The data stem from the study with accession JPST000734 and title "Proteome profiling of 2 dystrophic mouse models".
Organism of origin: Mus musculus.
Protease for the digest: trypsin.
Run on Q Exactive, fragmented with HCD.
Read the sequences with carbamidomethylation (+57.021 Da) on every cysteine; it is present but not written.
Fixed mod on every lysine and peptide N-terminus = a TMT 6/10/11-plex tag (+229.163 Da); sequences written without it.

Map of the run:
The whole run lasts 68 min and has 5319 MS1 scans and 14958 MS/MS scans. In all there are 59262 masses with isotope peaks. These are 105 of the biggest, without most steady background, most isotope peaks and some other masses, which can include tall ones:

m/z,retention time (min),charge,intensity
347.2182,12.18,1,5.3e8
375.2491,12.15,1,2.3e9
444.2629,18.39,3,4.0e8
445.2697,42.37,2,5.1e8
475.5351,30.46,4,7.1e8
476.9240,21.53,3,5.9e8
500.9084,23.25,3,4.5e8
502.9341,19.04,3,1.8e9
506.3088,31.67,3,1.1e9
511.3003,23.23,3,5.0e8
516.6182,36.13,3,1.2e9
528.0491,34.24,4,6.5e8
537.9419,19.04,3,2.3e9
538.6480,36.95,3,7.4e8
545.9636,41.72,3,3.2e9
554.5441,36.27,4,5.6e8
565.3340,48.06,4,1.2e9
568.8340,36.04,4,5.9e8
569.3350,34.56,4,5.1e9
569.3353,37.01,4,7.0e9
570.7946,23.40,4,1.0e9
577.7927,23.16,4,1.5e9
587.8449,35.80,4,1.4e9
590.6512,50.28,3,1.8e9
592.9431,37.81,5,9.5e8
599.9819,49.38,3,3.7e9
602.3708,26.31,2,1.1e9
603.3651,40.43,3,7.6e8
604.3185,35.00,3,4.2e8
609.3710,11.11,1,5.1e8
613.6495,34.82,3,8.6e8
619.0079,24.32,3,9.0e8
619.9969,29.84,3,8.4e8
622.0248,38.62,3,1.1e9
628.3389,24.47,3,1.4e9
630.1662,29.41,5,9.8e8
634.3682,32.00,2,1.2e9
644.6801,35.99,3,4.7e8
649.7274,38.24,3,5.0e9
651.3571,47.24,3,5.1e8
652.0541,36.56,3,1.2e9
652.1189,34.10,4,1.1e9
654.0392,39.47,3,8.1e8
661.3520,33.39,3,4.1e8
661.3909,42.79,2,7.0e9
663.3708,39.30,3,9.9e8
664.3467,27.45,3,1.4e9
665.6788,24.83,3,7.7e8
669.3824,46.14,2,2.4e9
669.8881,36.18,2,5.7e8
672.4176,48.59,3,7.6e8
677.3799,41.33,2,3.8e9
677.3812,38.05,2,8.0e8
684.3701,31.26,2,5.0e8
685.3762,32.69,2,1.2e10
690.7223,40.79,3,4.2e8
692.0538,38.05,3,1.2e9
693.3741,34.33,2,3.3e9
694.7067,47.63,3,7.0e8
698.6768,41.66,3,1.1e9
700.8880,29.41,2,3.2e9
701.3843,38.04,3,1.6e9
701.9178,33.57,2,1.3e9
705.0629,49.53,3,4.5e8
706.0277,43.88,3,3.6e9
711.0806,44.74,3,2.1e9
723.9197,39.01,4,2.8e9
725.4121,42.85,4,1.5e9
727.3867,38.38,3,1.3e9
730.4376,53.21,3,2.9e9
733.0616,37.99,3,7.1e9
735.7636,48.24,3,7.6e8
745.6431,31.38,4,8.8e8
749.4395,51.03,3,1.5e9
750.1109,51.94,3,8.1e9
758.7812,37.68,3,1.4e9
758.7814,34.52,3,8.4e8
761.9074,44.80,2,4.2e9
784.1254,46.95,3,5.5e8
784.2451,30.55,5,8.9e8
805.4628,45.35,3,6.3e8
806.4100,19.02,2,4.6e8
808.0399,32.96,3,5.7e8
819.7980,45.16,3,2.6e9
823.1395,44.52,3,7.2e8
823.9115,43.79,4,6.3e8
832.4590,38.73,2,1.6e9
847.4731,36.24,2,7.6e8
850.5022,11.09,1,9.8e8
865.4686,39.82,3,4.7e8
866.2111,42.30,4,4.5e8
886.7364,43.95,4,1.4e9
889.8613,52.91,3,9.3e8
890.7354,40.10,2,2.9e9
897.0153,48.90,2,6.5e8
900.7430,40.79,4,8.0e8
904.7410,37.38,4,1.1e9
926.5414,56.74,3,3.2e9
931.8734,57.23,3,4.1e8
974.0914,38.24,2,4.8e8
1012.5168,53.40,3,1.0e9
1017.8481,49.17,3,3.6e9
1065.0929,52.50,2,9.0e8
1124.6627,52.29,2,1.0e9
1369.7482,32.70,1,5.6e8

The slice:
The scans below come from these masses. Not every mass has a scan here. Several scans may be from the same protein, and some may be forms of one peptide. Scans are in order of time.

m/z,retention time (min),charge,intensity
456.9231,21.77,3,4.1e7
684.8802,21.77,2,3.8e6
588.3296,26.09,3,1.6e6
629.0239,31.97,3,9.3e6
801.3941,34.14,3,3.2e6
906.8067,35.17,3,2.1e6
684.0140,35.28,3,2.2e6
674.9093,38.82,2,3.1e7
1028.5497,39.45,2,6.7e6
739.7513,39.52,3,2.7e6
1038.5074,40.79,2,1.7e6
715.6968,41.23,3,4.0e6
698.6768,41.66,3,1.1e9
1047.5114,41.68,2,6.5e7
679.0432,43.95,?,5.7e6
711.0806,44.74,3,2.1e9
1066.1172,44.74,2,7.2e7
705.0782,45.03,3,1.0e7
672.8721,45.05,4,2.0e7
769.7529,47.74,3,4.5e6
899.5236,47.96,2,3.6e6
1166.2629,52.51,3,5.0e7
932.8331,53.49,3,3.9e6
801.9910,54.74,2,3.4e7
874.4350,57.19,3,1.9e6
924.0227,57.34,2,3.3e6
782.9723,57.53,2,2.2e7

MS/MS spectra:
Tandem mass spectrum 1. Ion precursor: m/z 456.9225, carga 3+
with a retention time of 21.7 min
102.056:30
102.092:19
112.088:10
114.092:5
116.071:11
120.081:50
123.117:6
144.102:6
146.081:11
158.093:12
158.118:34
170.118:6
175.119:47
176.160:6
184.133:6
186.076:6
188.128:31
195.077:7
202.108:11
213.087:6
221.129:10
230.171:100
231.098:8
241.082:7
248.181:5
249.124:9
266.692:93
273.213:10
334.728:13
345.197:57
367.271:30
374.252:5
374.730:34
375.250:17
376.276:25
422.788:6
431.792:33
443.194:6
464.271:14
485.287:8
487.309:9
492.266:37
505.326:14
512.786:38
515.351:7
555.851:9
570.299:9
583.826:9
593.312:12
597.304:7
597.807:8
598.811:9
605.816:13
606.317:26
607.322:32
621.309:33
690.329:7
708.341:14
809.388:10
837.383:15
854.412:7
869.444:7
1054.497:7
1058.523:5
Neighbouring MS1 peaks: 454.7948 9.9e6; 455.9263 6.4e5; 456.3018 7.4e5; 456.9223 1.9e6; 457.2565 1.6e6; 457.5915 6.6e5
Peak assignments:
175.119	y1
266.692	y2^2
374.730	y4^2
512.786	y6^2
345.197	b1
492.266	b2
621.309	b3
708.341	b4
837.383	b5
158.093	y1-NH3
515.351	y2-NH3
690.329	b4-H2O
464.271	a2
593.312	a3
809.388	a5
487.309	int(EK)
102.056	immonium E
112.088	immonium R-NH3
120.081	immonium F
230.171	intact tag
What it could be:
1. DFESEKR, 0.98
Source protein: Unconventional myosin-XVIIIa (Myo18a, Q9JMH9)

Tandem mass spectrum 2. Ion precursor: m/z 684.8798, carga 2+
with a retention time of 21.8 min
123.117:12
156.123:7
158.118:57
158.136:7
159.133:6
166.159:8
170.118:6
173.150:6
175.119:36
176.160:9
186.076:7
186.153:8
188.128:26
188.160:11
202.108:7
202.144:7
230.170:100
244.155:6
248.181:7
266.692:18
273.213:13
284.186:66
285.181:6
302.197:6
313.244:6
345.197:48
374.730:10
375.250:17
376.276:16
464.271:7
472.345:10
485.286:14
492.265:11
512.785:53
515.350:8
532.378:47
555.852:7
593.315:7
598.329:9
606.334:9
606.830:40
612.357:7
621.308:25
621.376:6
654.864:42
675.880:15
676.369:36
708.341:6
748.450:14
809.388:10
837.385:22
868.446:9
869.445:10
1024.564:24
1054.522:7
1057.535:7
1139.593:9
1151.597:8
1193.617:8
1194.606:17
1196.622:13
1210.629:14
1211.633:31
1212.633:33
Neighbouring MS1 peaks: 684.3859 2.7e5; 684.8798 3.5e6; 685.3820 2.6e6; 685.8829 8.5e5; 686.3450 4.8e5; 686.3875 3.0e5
Same neutral mass as scan 1, at another charge and at about the same time. Shared peaks include scan 1's b1, b2, b3, b4, b5, y1, y4^2 and y6^2.
Peak assignments:
175.119	y1
532.378	y2
748.450	y4
374.730	y4^2
1024.564	y6
512.785	y6^2
345.197	b1
492.265	b2
621.308	b3
708.341	b4
837.385	b5
515.350	y2-NH3
464.271	a2
593.315	a3
809.388	a5
675.880	prec-H2O^2
676.369	prec-NH3^2
230.170	intact tag
What it could be:
1. DFESEKR, 0.98
Source protein: Unconventional myosin-XVIIIa (Myo18a, Q9JMH9)

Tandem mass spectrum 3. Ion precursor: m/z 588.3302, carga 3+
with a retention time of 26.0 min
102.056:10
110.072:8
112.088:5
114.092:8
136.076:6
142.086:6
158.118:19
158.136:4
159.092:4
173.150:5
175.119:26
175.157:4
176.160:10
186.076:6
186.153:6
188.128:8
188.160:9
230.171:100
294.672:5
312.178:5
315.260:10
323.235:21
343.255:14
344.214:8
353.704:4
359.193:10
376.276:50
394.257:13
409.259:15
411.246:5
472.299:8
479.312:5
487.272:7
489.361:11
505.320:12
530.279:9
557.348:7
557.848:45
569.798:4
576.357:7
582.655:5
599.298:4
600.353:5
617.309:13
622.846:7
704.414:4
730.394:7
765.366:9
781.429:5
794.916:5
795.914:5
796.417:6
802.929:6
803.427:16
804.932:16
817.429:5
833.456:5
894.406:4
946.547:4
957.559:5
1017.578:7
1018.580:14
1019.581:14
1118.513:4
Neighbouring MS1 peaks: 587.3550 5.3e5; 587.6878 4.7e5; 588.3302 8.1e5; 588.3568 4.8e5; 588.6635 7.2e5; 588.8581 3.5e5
Peak assignments:
376.276	y1
489.361	y2
323.235	y3^2
409.259	y5^2
946.547	y6
344.214	b1
530.279	b3
617.309	b4
730.394	b5
817.429	b6
1118.513	b9
599.298	b4-H2O
582.655	prec-NH3^3
102.056	immonium E
112.088	immonium R-NH3
230.171	intact tag
What it could be:
1. NGESLSEGDRLK, 0.99
Source protein: Cell adhesion molecule CEACAM1 (Ceacam1, P31809) (or a close relative)

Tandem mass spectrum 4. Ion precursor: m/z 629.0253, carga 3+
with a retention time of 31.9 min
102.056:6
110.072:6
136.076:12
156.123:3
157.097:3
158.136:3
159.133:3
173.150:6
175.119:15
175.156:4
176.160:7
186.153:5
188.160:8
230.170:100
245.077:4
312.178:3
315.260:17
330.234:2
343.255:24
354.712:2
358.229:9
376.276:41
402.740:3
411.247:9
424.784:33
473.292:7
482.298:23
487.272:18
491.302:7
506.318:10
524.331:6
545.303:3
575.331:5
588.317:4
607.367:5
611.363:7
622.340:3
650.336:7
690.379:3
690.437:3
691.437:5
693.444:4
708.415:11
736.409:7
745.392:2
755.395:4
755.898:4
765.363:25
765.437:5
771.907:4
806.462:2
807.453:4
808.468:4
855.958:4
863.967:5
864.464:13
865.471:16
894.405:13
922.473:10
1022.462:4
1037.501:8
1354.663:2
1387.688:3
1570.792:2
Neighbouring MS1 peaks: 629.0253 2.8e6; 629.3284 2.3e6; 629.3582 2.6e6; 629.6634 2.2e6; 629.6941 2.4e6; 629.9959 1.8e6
Peak assignments:
376.276	y1
491.302	y2
424.784	y3^2
482.298	y4^2
771.907	y9^2
343.255	b1
807.453	b5
922.473	b6
1037.501	b7
755.395	b9^2
473.292	y2-H2O
315.260	a1
588.317	int(DDK)
230.170	intact tag
755.898	b9^2 M+1
What it could be:
1. IS(ph)ALLDDKDK, 0.70
Source protein: Protein phosphatase 1 regulatory subunit 12B (Ppp1r12b, Q8BG95), if the peptide is right

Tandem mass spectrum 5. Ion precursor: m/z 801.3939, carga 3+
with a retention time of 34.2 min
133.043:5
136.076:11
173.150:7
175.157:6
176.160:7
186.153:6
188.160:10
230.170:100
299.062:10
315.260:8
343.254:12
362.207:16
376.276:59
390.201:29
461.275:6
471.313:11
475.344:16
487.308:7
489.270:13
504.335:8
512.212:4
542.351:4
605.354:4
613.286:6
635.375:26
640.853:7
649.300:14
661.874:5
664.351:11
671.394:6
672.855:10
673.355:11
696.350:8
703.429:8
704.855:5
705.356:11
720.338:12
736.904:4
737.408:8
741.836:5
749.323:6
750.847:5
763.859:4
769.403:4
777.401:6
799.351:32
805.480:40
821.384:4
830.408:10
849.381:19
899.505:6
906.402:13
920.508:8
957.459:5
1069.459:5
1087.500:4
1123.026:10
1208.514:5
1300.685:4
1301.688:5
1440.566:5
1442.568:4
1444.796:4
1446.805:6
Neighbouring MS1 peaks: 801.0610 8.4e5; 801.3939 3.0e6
Peak assignments:
376.276	y1
475.344	y2
635.375	y3
805.480	y5
920.508	y6
777.401	y11^2
957.459	y14^2
390.201	b1
489.270	b2
649.300	b3
720.338	b4
849.381	b5
906.402	b6
1069.459	b7
613.286	b8^2
741.836	b10^2
799.351	b11^2
362.207	a1
461.275	a2
821.384	a5
133.043	immonium C(cam)
136.076	immonium Y
230.170	intact tag
What it could be:
1. CVCAEGYRQEDGICVK, 0.99
Source protein: Protein disulfide isomerase Creld1 (Creld1, Q91XD7)

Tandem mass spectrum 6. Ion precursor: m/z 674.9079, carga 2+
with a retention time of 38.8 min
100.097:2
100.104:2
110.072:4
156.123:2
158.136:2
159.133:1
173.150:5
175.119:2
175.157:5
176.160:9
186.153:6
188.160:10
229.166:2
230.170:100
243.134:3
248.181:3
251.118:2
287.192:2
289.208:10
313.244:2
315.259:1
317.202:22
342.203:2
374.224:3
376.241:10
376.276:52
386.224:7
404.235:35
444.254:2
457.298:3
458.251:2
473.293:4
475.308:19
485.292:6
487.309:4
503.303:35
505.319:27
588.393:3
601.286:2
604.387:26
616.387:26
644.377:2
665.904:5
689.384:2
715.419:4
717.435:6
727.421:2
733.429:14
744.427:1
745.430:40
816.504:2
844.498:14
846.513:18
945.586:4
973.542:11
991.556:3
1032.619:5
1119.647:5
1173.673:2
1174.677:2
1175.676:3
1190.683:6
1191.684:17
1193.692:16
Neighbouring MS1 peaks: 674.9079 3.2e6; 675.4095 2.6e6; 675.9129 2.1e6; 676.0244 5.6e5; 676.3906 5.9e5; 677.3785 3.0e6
Peak assignments:
376.276	y1
505.319	y2
604.387	y3
733.429	y4
846.513	y5
945.586	y6
473.293	y6^2
1032.619	y7
317.202	b1
404.235	b2
503.303	b3
616.387	b4
745.430	b5
844.498	b6
973.542	b7
487.309	y2-H2O
715.419	y4-H2O
386.224	b2-H2O
485.292	b3-H2O
727.421	b5-H2O
289.208	a1
376.241	a2
475.308	a3
588.393	a4
717.435	a5
816.504	a6
665.904	prec-H2O^2
243.134	int(LE)
342.203	int(VLE)
230.170	intact tag
What it could be:
1. SSVLEVEK, 0.99
Source protein: Protein phosphatase 1 regulatory subunit 12B (Ppp1r12b, Q8BG95)

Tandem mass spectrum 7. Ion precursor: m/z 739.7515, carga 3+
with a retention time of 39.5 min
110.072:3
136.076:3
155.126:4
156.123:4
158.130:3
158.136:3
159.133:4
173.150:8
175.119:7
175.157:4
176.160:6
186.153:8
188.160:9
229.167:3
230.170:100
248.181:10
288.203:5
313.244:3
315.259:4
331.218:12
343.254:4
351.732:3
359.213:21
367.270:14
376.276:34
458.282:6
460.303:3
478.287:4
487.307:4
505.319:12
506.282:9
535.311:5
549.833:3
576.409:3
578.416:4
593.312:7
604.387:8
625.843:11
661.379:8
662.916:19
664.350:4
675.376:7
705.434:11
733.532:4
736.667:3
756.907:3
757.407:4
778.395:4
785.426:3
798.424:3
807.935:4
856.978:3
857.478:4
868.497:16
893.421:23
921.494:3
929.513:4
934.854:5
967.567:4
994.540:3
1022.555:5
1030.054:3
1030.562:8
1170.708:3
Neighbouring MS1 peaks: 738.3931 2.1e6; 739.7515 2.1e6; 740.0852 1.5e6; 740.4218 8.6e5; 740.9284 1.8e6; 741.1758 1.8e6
Peak assignments:
376.276	y1
505.319	y2
604.387	y3
705.434	y4
868.497	y5
967.567	y6
662.916	y7^2
359.213	b1
506.282	b2
593.312	b3
664.350	b4
778.395	b5
893.421	b6
625.843	b7^2
675.376	b8^2
756.907	b9^2
921.494	b12^2
487.307	y2-H2O
798.424	b10-H2O^2
331.218	a1
478.287	a2
136.076	immonium Y
230.170	intact tag
757.407	b9^2 M+1
What it could be:
1. Q(deam)FSANDKVYTVEK, 0.99
Source protein: Phosphoglucomutase-1 (Pgm1, Q9D0F9)

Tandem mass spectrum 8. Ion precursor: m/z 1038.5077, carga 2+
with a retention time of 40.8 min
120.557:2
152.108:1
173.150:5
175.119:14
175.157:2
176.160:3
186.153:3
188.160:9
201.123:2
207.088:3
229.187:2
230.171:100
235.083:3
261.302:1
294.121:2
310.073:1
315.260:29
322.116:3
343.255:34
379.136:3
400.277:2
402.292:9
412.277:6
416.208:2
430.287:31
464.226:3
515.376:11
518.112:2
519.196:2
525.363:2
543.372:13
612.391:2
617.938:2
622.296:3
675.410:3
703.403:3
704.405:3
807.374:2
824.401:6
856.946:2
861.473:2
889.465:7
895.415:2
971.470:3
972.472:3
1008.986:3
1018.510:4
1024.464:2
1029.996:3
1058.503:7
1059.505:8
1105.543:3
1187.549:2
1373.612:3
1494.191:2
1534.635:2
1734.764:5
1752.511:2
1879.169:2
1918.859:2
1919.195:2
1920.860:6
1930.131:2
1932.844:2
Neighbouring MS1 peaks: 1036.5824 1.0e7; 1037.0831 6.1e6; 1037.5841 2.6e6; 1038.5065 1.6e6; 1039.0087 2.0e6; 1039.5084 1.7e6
Peak assignments:
175.119	y1
824.401	y8
971.470	y9
1058.503	y10
1187.549	y11
1373.612	y13
343.255	b1
430.287	b2
543.372	b3
703.403	b4
889.465	b6
1018.510	b7
1105.543	b8
807.374	y8-NH3
412.277	b2-H2O
525.363	b3-H2O
315.260	a1
402.292	a2
515.376	a3
675.410	a4
861.473	a6
1029.996	prec-NH3^2
201.123	int(SL)
207.088	int(D(-h2o)H-CO)
235.083	int(D(-h2o)H)
322.116	int(SD(-h2o)H)
379.136	int(GSD(-h2o)H)
230.171	intact tag
1059.505	y10 M+1
What it could be:
1. LSLCGEESFGTGSD(-h2o)HIR, 0.60
2. LSLCGEESFGTGS(-h2o)DHIR, 0.15
3. LSLCGEESFGT(-h2o)GSDHIR, 0.10
These differ only in where the modification sits.
Source protein: Phosphoglucomutase-1 (Pgm1, Q9D0F9)

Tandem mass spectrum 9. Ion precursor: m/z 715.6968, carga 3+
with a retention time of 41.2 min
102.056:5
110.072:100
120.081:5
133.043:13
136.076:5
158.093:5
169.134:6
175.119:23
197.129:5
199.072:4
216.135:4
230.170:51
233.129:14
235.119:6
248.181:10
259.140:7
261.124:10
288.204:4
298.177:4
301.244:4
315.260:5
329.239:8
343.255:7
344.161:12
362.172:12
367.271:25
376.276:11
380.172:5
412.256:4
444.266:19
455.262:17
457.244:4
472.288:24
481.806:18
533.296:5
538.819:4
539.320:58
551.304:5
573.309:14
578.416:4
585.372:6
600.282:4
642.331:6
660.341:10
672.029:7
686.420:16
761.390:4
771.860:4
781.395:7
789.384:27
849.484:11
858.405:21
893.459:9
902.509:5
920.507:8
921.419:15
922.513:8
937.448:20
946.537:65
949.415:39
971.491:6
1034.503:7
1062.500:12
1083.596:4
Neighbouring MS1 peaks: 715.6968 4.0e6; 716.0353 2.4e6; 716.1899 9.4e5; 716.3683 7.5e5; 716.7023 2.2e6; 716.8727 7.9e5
Peak assignments:
175.119	y1
472.288	y4
585.372	y5
686.420	y6
849.484	y7
946.537	y8
1083.596	y9
329.239	b1
444.266	b2
573.309	b3
660.341	b4
789.384	b5
949.415	b6
1062.500	b7
600.282	b8^2
158.093	y1-NH3
259.140	y2-NH3
455.262	y4-NH3
533.296	y9-H2O^2
642.331	b4-H2O
771.860	b11-H2O^2
301.244	a1
761.390	a5
921.419	a6
1034.503	a7
169.134	int(PV-CO)
197.129	int(PV)
233.129	int(PY-CO)
235.119	int(HP)
261.124	int(PY)
298.177	int(PVT)
344.161	int(PYT-H2O)
362.172	int(PYT)
102.056	immonium E
110.072	immonium H
133.043	immonium C(cam)
136.076	immonium Y
230.170	intact tag
What it could be:
1. VDESECIHPYTIPVTR, 0.90
Source protein: Neurobeachin like 1 (Nbeal1, E9PYP2)

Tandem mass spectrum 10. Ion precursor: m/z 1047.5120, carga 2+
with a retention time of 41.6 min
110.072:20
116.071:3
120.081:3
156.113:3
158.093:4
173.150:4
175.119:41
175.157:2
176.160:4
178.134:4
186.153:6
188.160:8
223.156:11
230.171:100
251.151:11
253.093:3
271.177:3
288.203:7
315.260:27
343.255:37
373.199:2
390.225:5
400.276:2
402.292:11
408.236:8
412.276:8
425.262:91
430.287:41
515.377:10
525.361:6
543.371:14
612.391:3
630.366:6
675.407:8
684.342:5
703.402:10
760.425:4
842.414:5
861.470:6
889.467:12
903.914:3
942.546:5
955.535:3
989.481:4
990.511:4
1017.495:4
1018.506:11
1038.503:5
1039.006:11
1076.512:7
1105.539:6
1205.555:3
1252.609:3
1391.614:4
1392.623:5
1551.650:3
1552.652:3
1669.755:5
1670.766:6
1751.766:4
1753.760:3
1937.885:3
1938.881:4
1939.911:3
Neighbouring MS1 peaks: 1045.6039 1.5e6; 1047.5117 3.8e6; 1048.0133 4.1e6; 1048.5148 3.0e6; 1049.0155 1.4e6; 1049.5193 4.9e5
Peak assignments:
175.119	y1
288.203	y2
425.262	y3
684.342	y6
842.414	y8
989.481	y9
1076.512	y10
1205.555	y11
1391.614	y13
1551.650	y14
1751.766	y16
343.255	b1
430.287	b2
543.371	b3
703.402	b4
760.425	b5
889.467	b6
1018.506	b7
1105.539	b8
1252.609	b9
1669.755	b14
903.914	b15^2
158.093	y1-NH3
271.177	y2-NH3
408.236	y3-NH3
412.276	b2-H2O
525.361	b3-H2O
315.260	a1
402.292	a2
515.377	a3
675.407	a4
861.470	a6
990.511	a7
1038.503	prec-H2O^2
1039.006	prec-NH3^2
223.156	int(HI-CO)
251.151	int(HI)
253.093	int(DH)
110.072	immonium H
120.081	immonium F
230.171	intact tag
1392.623	y13 M+1
1552.652	y14 M+1
1670.766	b14 M+1
What it could be:
1. LSLCGEESFGTGSDHIR, 0.99
Source protein: Phosphoglucomutase-1 (Pgm1, Q9D0F9)

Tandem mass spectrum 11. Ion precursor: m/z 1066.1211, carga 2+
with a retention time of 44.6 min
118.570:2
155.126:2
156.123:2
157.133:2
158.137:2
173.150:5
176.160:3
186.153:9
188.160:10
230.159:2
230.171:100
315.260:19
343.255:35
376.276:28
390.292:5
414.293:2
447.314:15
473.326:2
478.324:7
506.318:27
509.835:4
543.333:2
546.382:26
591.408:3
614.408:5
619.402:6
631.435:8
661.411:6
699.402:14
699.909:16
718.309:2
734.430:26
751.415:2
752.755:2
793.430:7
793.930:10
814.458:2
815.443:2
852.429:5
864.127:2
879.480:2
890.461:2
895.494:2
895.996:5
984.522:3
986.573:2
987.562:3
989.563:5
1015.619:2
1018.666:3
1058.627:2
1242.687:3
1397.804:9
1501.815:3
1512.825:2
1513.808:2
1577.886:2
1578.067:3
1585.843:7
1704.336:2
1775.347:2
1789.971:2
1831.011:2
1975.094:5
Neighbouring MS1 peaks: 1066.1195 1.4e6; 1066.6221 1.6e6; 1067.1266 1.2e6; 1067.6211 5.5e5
Peak assignments:
376.276	y1
447.314	y2
546.382	y3
661.411	y4
1018.666	y5
1397.804	y8
699.402	y8^2
1512.825	y9
343.255	b1
506.318	b2
619.402	b3
734.430	b4
984.522	b6
1585.843	b9
793.430	b9^2
315.260	a1
478.324	a2
591.408	a3
230.171	intact tag
699.909	y8^2 M+1
793.930	b9^2 M+1
What it could be:
1. LYIDSYEKDVAK, 0.99
Source protein: Phosphoglucomutase-1 (Pgm1, Q9D0F9)

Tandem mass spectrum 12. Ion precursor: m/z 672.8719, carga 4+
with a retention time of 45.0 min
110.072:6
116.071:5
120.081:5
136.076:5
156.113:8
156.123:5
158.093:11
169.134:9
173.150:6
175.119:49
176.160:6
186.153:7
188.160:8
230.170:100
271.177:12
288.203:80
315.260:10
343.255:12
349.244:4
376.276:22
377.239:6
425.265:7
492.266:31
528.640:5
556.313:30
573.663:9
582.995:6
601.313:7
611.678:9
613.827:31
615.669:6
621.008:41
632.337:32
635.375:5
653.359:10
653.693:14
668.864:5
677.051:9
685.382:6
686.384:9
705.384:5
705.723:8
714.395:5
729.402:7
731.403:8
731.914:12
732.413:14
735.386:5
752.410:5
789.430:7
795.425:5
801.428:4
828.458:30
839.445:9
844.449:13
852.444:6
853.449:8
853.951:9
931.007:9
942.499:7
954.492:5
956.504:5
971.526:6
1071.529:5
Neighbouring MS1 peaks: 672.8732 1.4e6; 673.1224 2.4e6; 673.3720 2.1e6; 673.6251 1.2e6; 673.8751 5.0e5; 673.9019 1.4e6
Peak assignments:
175.119	y1
288.203	y2
632.337	y6
731.403	y7
828.458	y8
942.499	y9
731.914	y11^2
789.430	y12^2
377.239	b1
492.266	b2
425.265	b3^2
556.313	b5^2
613.827	b6^2
528.640	b7^3
582.995	b8^3
931.007	b9^2
621.008	b9^3
653.359	b10^3
686.384	b11^3
705.384	b12^3
158.093	y1-NH3
271.177	y2-NH3
349.244	a1
635.375	int(KYN)
735.386	int(DKFN(deam))
120.081	immonium F
136.076	immonium Y
230.170	intact tag
653.693	b10^3 M+1
705.723	b12^3 M+1
732.413	y11^2 M+1
What it could be:
1. FDKFN(deam)DKYNPVGASELR, 0.98
Source protein: AMP deaminase 1 (Ampd1, Q3V1D3)

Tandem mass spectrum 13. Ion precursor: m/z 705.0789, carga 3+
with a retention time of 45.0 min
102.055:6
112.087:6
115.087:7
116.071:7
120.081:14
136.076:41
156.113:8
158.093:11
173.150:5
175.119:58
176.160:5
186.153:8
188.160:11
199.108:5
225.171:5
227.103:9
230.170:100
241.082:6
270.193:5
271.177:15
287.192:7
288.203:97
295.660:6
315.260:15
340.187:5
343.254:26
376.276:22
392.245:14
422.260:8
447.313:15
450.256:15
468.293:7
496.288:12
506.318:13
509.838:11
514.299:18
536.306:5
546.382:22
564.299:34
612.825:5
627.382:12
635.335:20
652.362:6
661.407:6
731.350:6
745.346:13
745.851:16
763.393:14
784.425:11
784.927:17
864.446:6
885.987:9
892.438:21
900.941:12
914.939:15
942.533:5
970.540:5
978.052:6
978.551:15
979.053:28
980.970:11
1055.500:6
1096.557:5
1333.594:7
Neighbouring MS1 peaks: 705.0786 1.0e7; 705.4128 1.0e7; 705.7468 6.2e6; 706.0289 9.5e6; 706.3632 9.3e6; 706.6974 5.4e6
Relative to scan 11, this peptide measures about 18.01 Da lighter. The peaks in common include scan 11's b1, b2, y1, y2, y3 and y4. Moved by the same mass, divided by the ion's charge: scan 11's b9^2 to 784.425.
Peak assignments:
376.276	y1
447.313	y2
546.382	y3
661.407	y4
509.838	y5^2
885.987	y11^2
343.254	b1
506.318	b2
784.425	b9^2
315.260	a1
102.055	immonium E
136.076	immonium Y
230.170	intact tag
784.927	b9^2 M+1
What it could be:
1. LYID(-h2o)SYEKDVAK, 0.60
2. LYIDS(-h2o)YEKDVAK, 0.15
3. LYIDSYE(-h2o)KDVAK, 0.10
These differ only in where the modification sits.
Source protein: Phosphoglucomutase-1 (Pgm1, Q9D0F9)

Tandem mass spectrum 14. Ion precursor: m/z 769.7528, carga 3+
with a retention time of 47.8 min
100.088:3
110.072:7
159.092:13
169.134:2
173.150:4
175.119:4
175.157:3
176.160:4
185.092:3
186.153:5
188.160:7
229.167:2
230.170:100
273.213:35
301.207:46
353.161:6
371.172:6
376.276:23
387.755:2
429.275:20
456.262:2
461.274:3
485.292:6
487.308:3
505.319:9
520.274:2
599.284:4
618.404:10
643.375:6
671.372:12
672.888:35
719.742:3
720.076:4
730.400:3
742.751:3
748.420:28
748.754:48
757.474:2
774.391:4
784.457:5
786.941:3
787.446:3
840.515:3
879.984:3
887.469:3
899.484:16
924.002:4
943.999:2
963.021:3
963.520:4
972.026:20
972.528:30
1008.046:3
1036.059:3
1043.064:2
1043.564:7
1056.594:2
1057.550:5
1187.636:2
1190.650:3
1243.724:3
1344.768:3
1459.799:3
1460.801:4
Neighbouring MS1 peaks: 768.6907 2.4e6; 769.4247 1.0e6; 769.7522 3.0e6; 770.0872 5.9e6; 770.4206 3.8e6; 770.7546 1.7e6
Peak assignments:
376.276	y1
505.319	y2
618.404	y3
387.755	y4^2
461.274	y5^2
301.207	b1
485.292	b3
671.372	b4
784.457	b5
899.484	b6
1057.550	b8
487.308	y2-H2O
757.474	y4-NH3
429.275	y5-CH4SO^2
1243.724	y9-CH4SO
1344.768	y10-CH4SO
1459.799	y11-CH4SO
273.213	a1
643.375	a4
748.420	prec-CH4SO^3
353.161	int(PSW-H2O)
371.172	int(PSW)
599.284	int(PSWID)
159.092	immonium W
230.170	intact tag
748.754	prec-CH4SO^3 M+1
1460.801	y11-CH4SO M+1
What it could be:
1. APSWIDTGLSEM(ox)RLEK, 0.99
Source protein: Alpha-crystallin B chain (Cryab, P23927)

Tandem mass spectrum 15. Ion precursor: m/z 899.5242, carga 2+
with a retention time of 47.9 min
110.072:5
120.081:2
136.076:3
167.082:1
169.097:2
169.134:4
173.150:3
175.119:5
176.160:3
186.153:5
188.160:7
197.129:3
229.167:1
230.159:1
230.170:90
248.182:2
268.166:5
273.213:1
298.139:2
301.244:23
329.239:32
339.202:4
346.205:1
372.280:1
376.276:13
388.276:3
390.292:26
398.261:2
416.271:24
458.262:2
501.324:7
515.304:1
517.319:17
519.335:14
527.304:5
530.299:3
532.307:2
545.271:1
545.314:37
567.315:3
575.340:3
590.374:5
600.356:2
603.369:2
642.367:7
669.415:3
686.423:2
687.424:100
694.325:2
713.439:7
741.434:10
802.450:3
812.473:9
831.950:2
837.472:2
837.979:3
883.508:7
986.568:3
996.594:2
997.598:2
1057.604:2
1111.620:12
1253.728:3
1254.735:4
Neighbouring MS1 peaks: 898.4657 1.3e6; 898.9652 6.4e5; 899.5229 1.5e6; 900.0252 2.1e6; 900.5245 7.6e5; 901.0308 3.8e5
Peak assignments:
376.276	y1
519.335	y2
590.374	y3
687.424	y4
802.450	y5
986.568	y7
1057.604	y8
1253.728	y10
329.239	b1
416.271	b2
545.314	b3
642.367	b4
741.434	b5
812.473	b6
883.508	b7
996.594	b8
1111.620	b9
501.324	y2-H2O
669.415	y4-H2O
398.261	b2-H2O
527.304	b3-H2O
301.244	a1
388.276	a2
517.319	a3
713.439	a5
169.097	int(PA)
169.134	int(PV-CO)
197.129	int(PV)
268.166	int(PVA)
339.202	int(PVAA)
567.315	int(PVAALD)
230.170	intact tag
What it could be:
1. VSEPVAALDPAE(me)K, 0.90
Source protein: Myomesin-1 (Myom1, Q62234)

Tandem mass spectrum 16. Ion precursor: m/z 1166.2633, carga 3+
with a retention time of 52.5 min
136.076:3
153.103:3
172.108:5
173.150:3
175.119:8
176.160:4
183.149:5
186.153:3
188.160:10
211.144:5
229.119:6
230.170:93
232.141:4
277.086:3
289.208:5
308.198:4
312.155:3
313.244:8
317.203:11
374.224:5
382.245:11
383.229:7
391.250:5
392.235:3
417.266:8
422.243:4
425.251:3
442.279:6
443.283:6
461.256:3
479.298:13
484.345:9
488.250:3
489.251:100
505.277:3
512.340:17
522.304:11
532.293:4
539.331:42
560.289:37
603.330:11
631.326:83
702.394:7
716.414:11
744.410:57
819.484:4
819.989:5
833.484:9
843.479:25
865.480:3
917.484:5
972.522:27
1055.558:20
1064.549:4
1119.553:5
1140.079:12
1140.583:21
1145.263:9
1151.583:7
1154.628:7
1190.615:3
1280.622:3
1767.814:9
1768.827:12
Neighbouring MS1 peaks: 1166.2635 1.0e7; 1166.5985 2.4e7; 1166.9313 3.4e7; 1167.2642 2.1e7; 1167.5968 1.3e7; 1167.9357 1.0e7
Peak assignments:
175.119	y1
232.141	y2
442.279	y4
539.331	y5
702.394	y6
917.484	y8
1064.549	y9
1151.583	y10
1280.622	y11
1767.814	y15
1140.079	y18^2
317.203	b1
374.224	b2
489.251	b3
560.289	b4
631.326	b5
744.410	b6
843.479	b7
972.522	b8
1119.553	b9
865.480	b13^2
425.251	y4-NH3
522.304	y5-NH3
1055.558	b9-CH4SO
1154.628	b10-CH4SO
289.208	a1
461.256	a3
532.293	a4
603.330	a5
716.414	a6
183.149	int(PL-CO)
211.144	int(PL)
229.119	int(VE)
277.086	int(EM(ox))
308.198	int(PPL)
512.340	int(PGK)
136.076	immonium Y
230.170	intact tag
1140.583	y18^2 M+1
1768.827	y15 M+1
What it could be:
1. SGDAAIVEM(ox)VPGKPMCVESFSQYPPLGR, 0.99
Source protein: Elongation factor 1-alpha 2 (Eef1a2, P62631)

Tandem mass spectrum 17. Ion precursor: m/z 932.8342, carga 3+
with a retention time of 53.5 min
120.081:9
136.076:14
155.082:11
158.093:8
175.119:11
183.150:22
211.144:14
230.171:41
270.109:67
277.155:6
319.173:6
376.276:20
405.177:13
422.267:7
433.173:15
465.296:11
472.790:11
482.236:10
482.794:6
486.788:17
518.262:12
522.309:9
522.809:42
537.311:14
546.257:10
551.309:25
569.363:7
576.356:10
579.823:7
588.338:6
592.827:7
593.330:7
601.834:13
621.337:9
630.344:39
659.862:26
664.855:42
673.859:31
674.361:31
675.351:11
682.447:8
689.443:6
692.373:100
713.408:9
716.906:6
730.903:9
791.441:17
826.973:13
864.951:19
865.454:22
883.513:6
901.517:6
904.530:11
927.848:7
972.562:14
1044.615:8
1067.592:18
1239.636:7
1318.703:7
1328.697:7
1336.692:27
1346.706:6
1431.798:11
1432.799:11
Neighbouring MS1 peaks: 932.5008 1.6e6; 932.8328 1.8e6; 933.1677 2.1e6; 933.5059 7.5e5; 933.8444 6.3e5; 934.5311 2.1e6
Peak assignments:
175.119	y1
319.173	y3
482.236	y4
692.373	y6
791.441	y7
904.530	y8
1067.592	y9
1239.636	y11
1336.692	y12
422.267	b6^2
972.562	b7
486.788	b7^2
551.309	b8^2
601.834	b9^2
630.344	b10^2
1346.706	b11
673.859	b11^2
864.951	b15^2
158.093	y1-NH3
674.361	y6-H2O
675.351	y6-NH3
569.363	b3-NH3
682.447	b4-NH3
592.827	b9-H2O^2
621.337	b10-H2O^2
1328.697	b11-H2O
664.855	b11-H2O^2
155.082	int(PG)
183.150	int(LP-CO)
211.144	int(LP)
270.109	int(PGN(deam))
277.155	int(YL)
433.173	int(PGN(deam)Y)
518.262	int(PIYSG)
546.257	int(PGN(deam)YL)
136.076	immonium Y
230.171	intact tag
593.330	b9-H2O^2 M+1
865.454	b15^2 M+1
What it could be:
1. RSLLSGEETGSLPGN(deam)YLVPIYSGR as its M+1 isotope, 0.90
Source protein: Myomesin-1 (Myom1, Q62234)

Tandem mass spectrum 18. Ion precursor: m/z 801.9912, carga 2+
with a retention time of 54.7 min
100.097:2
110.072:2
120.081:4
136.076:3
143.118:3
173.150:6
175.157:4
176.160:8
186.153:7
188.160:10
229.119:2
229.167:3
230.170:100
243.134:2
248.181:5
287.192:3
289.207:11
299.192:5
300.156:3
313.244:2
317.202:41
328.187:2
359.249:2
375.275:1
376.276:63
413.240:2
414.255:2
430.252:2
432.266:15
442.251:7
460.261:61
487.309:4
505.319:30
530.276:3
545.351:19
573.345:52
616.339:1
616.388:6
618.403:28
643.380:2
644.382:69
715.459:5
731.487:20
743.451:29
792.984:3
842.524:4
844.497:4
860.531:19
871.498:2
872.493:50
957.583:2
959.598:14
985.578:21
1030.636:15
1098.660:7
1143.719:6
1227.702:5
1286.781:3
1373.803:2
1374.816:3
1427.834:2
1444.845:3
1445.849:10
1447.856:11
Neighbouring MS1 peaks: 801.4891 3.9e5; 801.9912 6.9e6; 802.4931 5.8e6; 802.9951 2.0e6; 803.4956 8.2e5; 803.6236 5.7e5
Peak assignments:
376.276	y1
505.319	y2
618.403	y3
731.487	y4
860.531	y5
959.598	y6
1030.636	y7
1143.719	y8
1286.781	y9
317.202	b1
460.261	b2
573.345	b3
644.382	b4
743.451	b5
872.493	b6
985.578	b7
1098.660	b8
1227.702	b9
359.249	y1-NH3
487.309	y2-H2O
842.524	y5-H2O
442.251	b2-H2O
289.207	a1
432.266	a2
545.351	a3
616.388	a4
715.459	a5
844.497	a6
957.583	a7
792.984	prec-H2O^2
229.119	int(VE)
243.134	int(EI)
300.156	int(AVE)
328.187	int(E(me)LA)
413.240	int(LAVE)
230.170	intact tag
What it could be:
1. SE(me)LAVEILEK, 0.90
Source protein: Myomesin-1 (Myom1, Q62234)

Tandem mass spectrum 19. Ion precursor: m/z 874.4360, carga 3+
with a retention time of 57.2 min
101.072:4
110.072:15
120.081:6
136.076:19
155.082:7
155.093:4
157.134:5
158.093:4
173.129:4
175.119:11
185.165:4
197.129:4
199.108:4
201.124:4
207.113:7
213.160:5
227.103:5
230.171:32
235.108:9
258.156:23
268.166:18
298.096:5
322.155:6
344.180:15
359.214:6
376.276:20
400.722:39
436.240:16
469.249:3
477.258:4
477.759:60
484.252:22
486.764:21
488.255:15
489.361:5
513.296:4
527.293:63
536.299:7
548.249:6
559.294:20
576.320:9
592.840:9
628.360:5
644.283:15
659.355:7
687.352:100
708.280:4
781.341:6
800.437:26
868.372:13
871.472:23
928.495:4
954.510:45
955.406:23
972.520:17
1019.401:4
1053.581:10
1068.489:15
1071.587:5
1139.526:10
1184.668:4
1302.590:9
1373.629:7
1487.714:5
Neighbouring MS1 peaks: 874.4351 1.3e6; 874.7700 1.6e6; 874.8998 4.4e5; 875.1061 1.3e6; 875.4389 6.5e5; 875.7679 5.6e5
Peak assignments:
175.119	y1
322.155	y2
548.249	y4
708.280	y5
1019.401	y8
359.214	b1
488.255	b2
559.294	b3
687.352	b4
800.437	b5
871.472	b6
972.520	b7
1071.587	b8
1184.668	b9
158.093	y1-NH3
258.156	y2-CH4SO
484.252	y4-CH4SO
644.283	y5-CH4SO
781.341	y6-CH4SO
868.372	y7-CH4SO
955.406	y8-CH4SO
1068.489	y9-CH4SO
1139.526	y10-CH4SO
1302.590	y11-CH4SO
1373.629	y12-CH4SO
954.510	b7-H2O
1053.581	b8-H2O
659.355	a4
101.072	immonium Q
110.072	immonium H
136.076	immonium Y
230.171	intact tag
What it could be:
1. EEAQLATVLAYALSSHCPEM(ox)R, 0.99
Source protein: Beta-1,4-glucuronyltransferase 1 (B4gat1, Q8BWP8)

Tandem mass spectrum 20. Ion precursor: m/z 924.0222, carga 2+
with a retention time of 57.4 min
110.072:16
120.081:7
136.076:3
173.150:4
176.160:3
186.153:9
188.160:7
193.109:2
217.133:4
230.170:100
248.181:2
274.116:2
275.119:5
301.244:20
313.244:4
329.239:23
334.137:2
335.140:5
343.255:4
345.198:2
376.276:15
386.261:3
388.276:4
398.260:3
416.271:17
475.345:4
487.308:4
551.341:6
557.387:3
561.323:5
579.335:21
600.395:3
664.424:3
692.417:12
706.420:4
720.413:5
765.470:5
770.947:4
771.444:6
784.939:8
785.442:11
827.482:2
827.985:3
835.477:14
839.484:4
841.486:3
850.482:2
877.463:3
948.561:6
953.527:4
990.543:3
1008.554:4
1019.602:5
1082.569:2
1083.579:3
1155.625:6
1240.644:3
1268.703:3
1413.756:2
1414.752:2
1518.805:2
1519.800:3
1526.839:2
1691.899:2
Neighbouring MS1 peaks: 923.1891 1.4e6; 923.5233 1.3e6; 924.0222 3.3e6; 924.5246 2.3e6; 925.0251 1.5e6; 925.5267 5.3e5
Peak assignments:
765.470	y4
1008.554	y6
1155.625	y7
1268.703	y8
1518.805	y10
329.239	b1
416.271	b2
579.335	b3
692.417	b4
839.484	b5
953.527	b6
1082.569	b7
720.413	b8^2
784.939	b9^2
841.486	b10^2
990.543	y6-H2O
1413.756	y9-H2O
1414.752	y9-NH3
398.260	b2-H2O
561.323	b3-H2O
301.244	a1
388.276	a2
551.341	a3
664.424	a4
600.395	int(KEI)
120.081	immonium F
136.076	immonium Y
230.170	intact tag
785.442	b9^2 M+1
1519.800	y10 M+1
What it could be:
1. VSYIFNEKEIF, 0.99
Source protein: Myomesin-1 (Myom1, Q62234)

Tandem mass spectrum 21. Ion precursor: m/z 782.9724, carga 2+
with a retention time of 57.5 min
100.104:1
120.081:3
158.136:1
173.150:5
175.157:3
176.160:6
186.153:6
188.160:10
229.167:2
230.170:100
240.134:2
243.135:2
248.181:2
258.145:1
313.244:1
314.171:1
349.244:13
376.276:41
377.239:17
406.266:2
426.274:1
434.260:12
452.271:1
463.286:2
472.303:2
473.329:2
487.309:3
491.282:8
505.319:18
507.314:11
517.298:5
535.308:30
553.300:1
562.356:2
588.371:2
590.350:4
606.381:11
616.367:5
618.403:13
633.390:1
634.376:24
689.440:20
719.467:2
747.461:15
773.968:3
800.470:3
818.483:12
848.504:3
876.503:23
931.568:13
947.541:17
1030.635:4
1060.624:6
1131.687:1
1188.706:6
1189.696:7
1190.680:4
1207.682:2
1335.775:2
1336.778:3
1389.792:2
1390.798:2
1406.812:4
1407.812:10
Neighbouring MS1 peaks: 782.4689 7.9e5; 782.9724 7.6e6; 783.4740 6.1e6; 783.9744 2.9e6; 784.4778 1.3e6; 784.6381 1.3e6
Peak assignments:
376.276	y1
505.319	y2
618.403	y3
689.440	y4
818.483	y5
931.568	y6
1030.635	y7
1131.687	y8
1188.706	y9
377.239	b1
434.260	b2
535.308	b3
634.376	b4
747.461	b5
876.503	b6
947.541	b7
1060.624	b8
487.309	y2-H2O
800.470	y5-H2O
517.298	b3-H2O
616.367	b4-H2O
349.244	a1
406.266	a2
507.314	a3
606.381	a4
719.467	a5
848.504	a6
773.968	prec-H2O^2
240.134	int(GTV-H2O)
243.135	int(LE)
258.145	int(GTV)
314.171	int(LEA)
120.081	immonium F
230.170	intact tag
What it could be:
1. FGTVLEALEK, 0.99
Source protein: Coiled-coil and C2 domain-containing protein 1B (Cc2d1b, Q8BRN9)

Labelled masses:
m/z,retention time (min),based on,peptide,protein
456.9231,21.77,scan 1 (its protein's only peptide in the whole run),DFESEKR,Myo18a (rests on one peptide)
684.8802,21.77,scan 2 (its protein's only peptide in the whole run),DFESEKR,Myo18a (rests on one peptide)
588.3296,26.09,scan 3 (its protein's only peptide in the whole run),NGESLSEGDRLK,Ceacam1 (or a close relative) (rests on one peptide)
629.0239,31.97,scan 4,IS(ph)ALLDDKDK (uncertain),"Ppp1r12b, if the peptide is right"
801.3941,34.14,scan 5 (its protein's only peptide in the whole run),CVCAEGYRQEDGICVK,Creld1 (rests on one peptide)
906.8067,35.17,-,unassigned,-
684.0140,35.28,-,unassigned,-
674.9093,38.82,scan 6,SSVLEVEK,Ppp1r12b
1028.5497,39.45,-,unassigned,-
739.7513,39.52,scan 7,Q(deam)FSANDKVYTVEK,Pgm1
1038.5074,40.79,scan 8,LSLCGEESFGTGSD(-h2o)HIR (site uncertain),Pgm1
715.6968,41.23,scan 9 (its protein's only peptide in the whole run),VDESECIHPYTIPVTR,Nbeal1 (rests on one peptide)
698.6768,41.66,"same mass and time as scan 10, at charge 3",LSLCGEESFGTGSDHIR,Pgm1
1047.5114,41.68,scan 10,LSLCGEESFGTGSDHIR,Pgm1
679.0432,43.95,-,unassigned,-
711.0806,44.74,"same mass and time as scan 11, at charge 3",LYIDSYEKDVAK,Pgm1
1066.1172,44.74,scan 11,LYIDSYEKDVAK,Pgm1
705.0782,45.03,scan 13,LYID(-h2o)SYEKDVAK (site uncertain),Pgm1
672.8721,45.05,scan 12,FDKFN(deam)DKYNPVGASELR,Ampd1
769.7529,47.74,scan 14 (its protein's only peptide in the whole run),APSWIDTGLSEM(ox)RLEK,Cryab (rests on one peptide)
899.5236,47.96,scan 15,VSEPVAALDPAE(me)K,Myom1
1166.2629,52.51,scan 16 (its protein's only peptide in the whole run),SGDAAIVEM(ox)VPGKPMCVESFSQYPPLGR,Eef1a2 (rests on one peptide)
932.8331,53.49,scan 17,RSLLSGEETGSLPGN(deam)YLVPIYSGR as its M+1 isotope,Myom1
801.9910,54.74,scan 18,SE(me)LAVEILEK,Myom1
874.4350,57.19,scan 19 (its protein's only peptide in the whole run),EEAQLATVLAYALSSHCPEM(ox)R,B4gat1 (rests on one peptide)
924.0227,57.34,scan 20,VSYIFNEKEIF,Myom1
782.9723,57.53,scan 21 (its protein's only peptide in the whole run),FGTVLEALEK,Cc2d1b (rests on one peptide)

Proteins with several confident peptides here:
- Scans 7, 8, 10, 11 and 13: 3 peptides of Phosphoglucomutase-1 (Pgm1, Q9D0F9). These scans cover residues 371-387, 458-470 and 516-527 of its 562 residues.
- Scans 15, 17, 18 and 20: 4 peptides of Myomesin-1 (Myom1, Q62234). These scans cover residues 132-155, 578-590, 1230-1239 and 1257-1267 of its 1667 residues.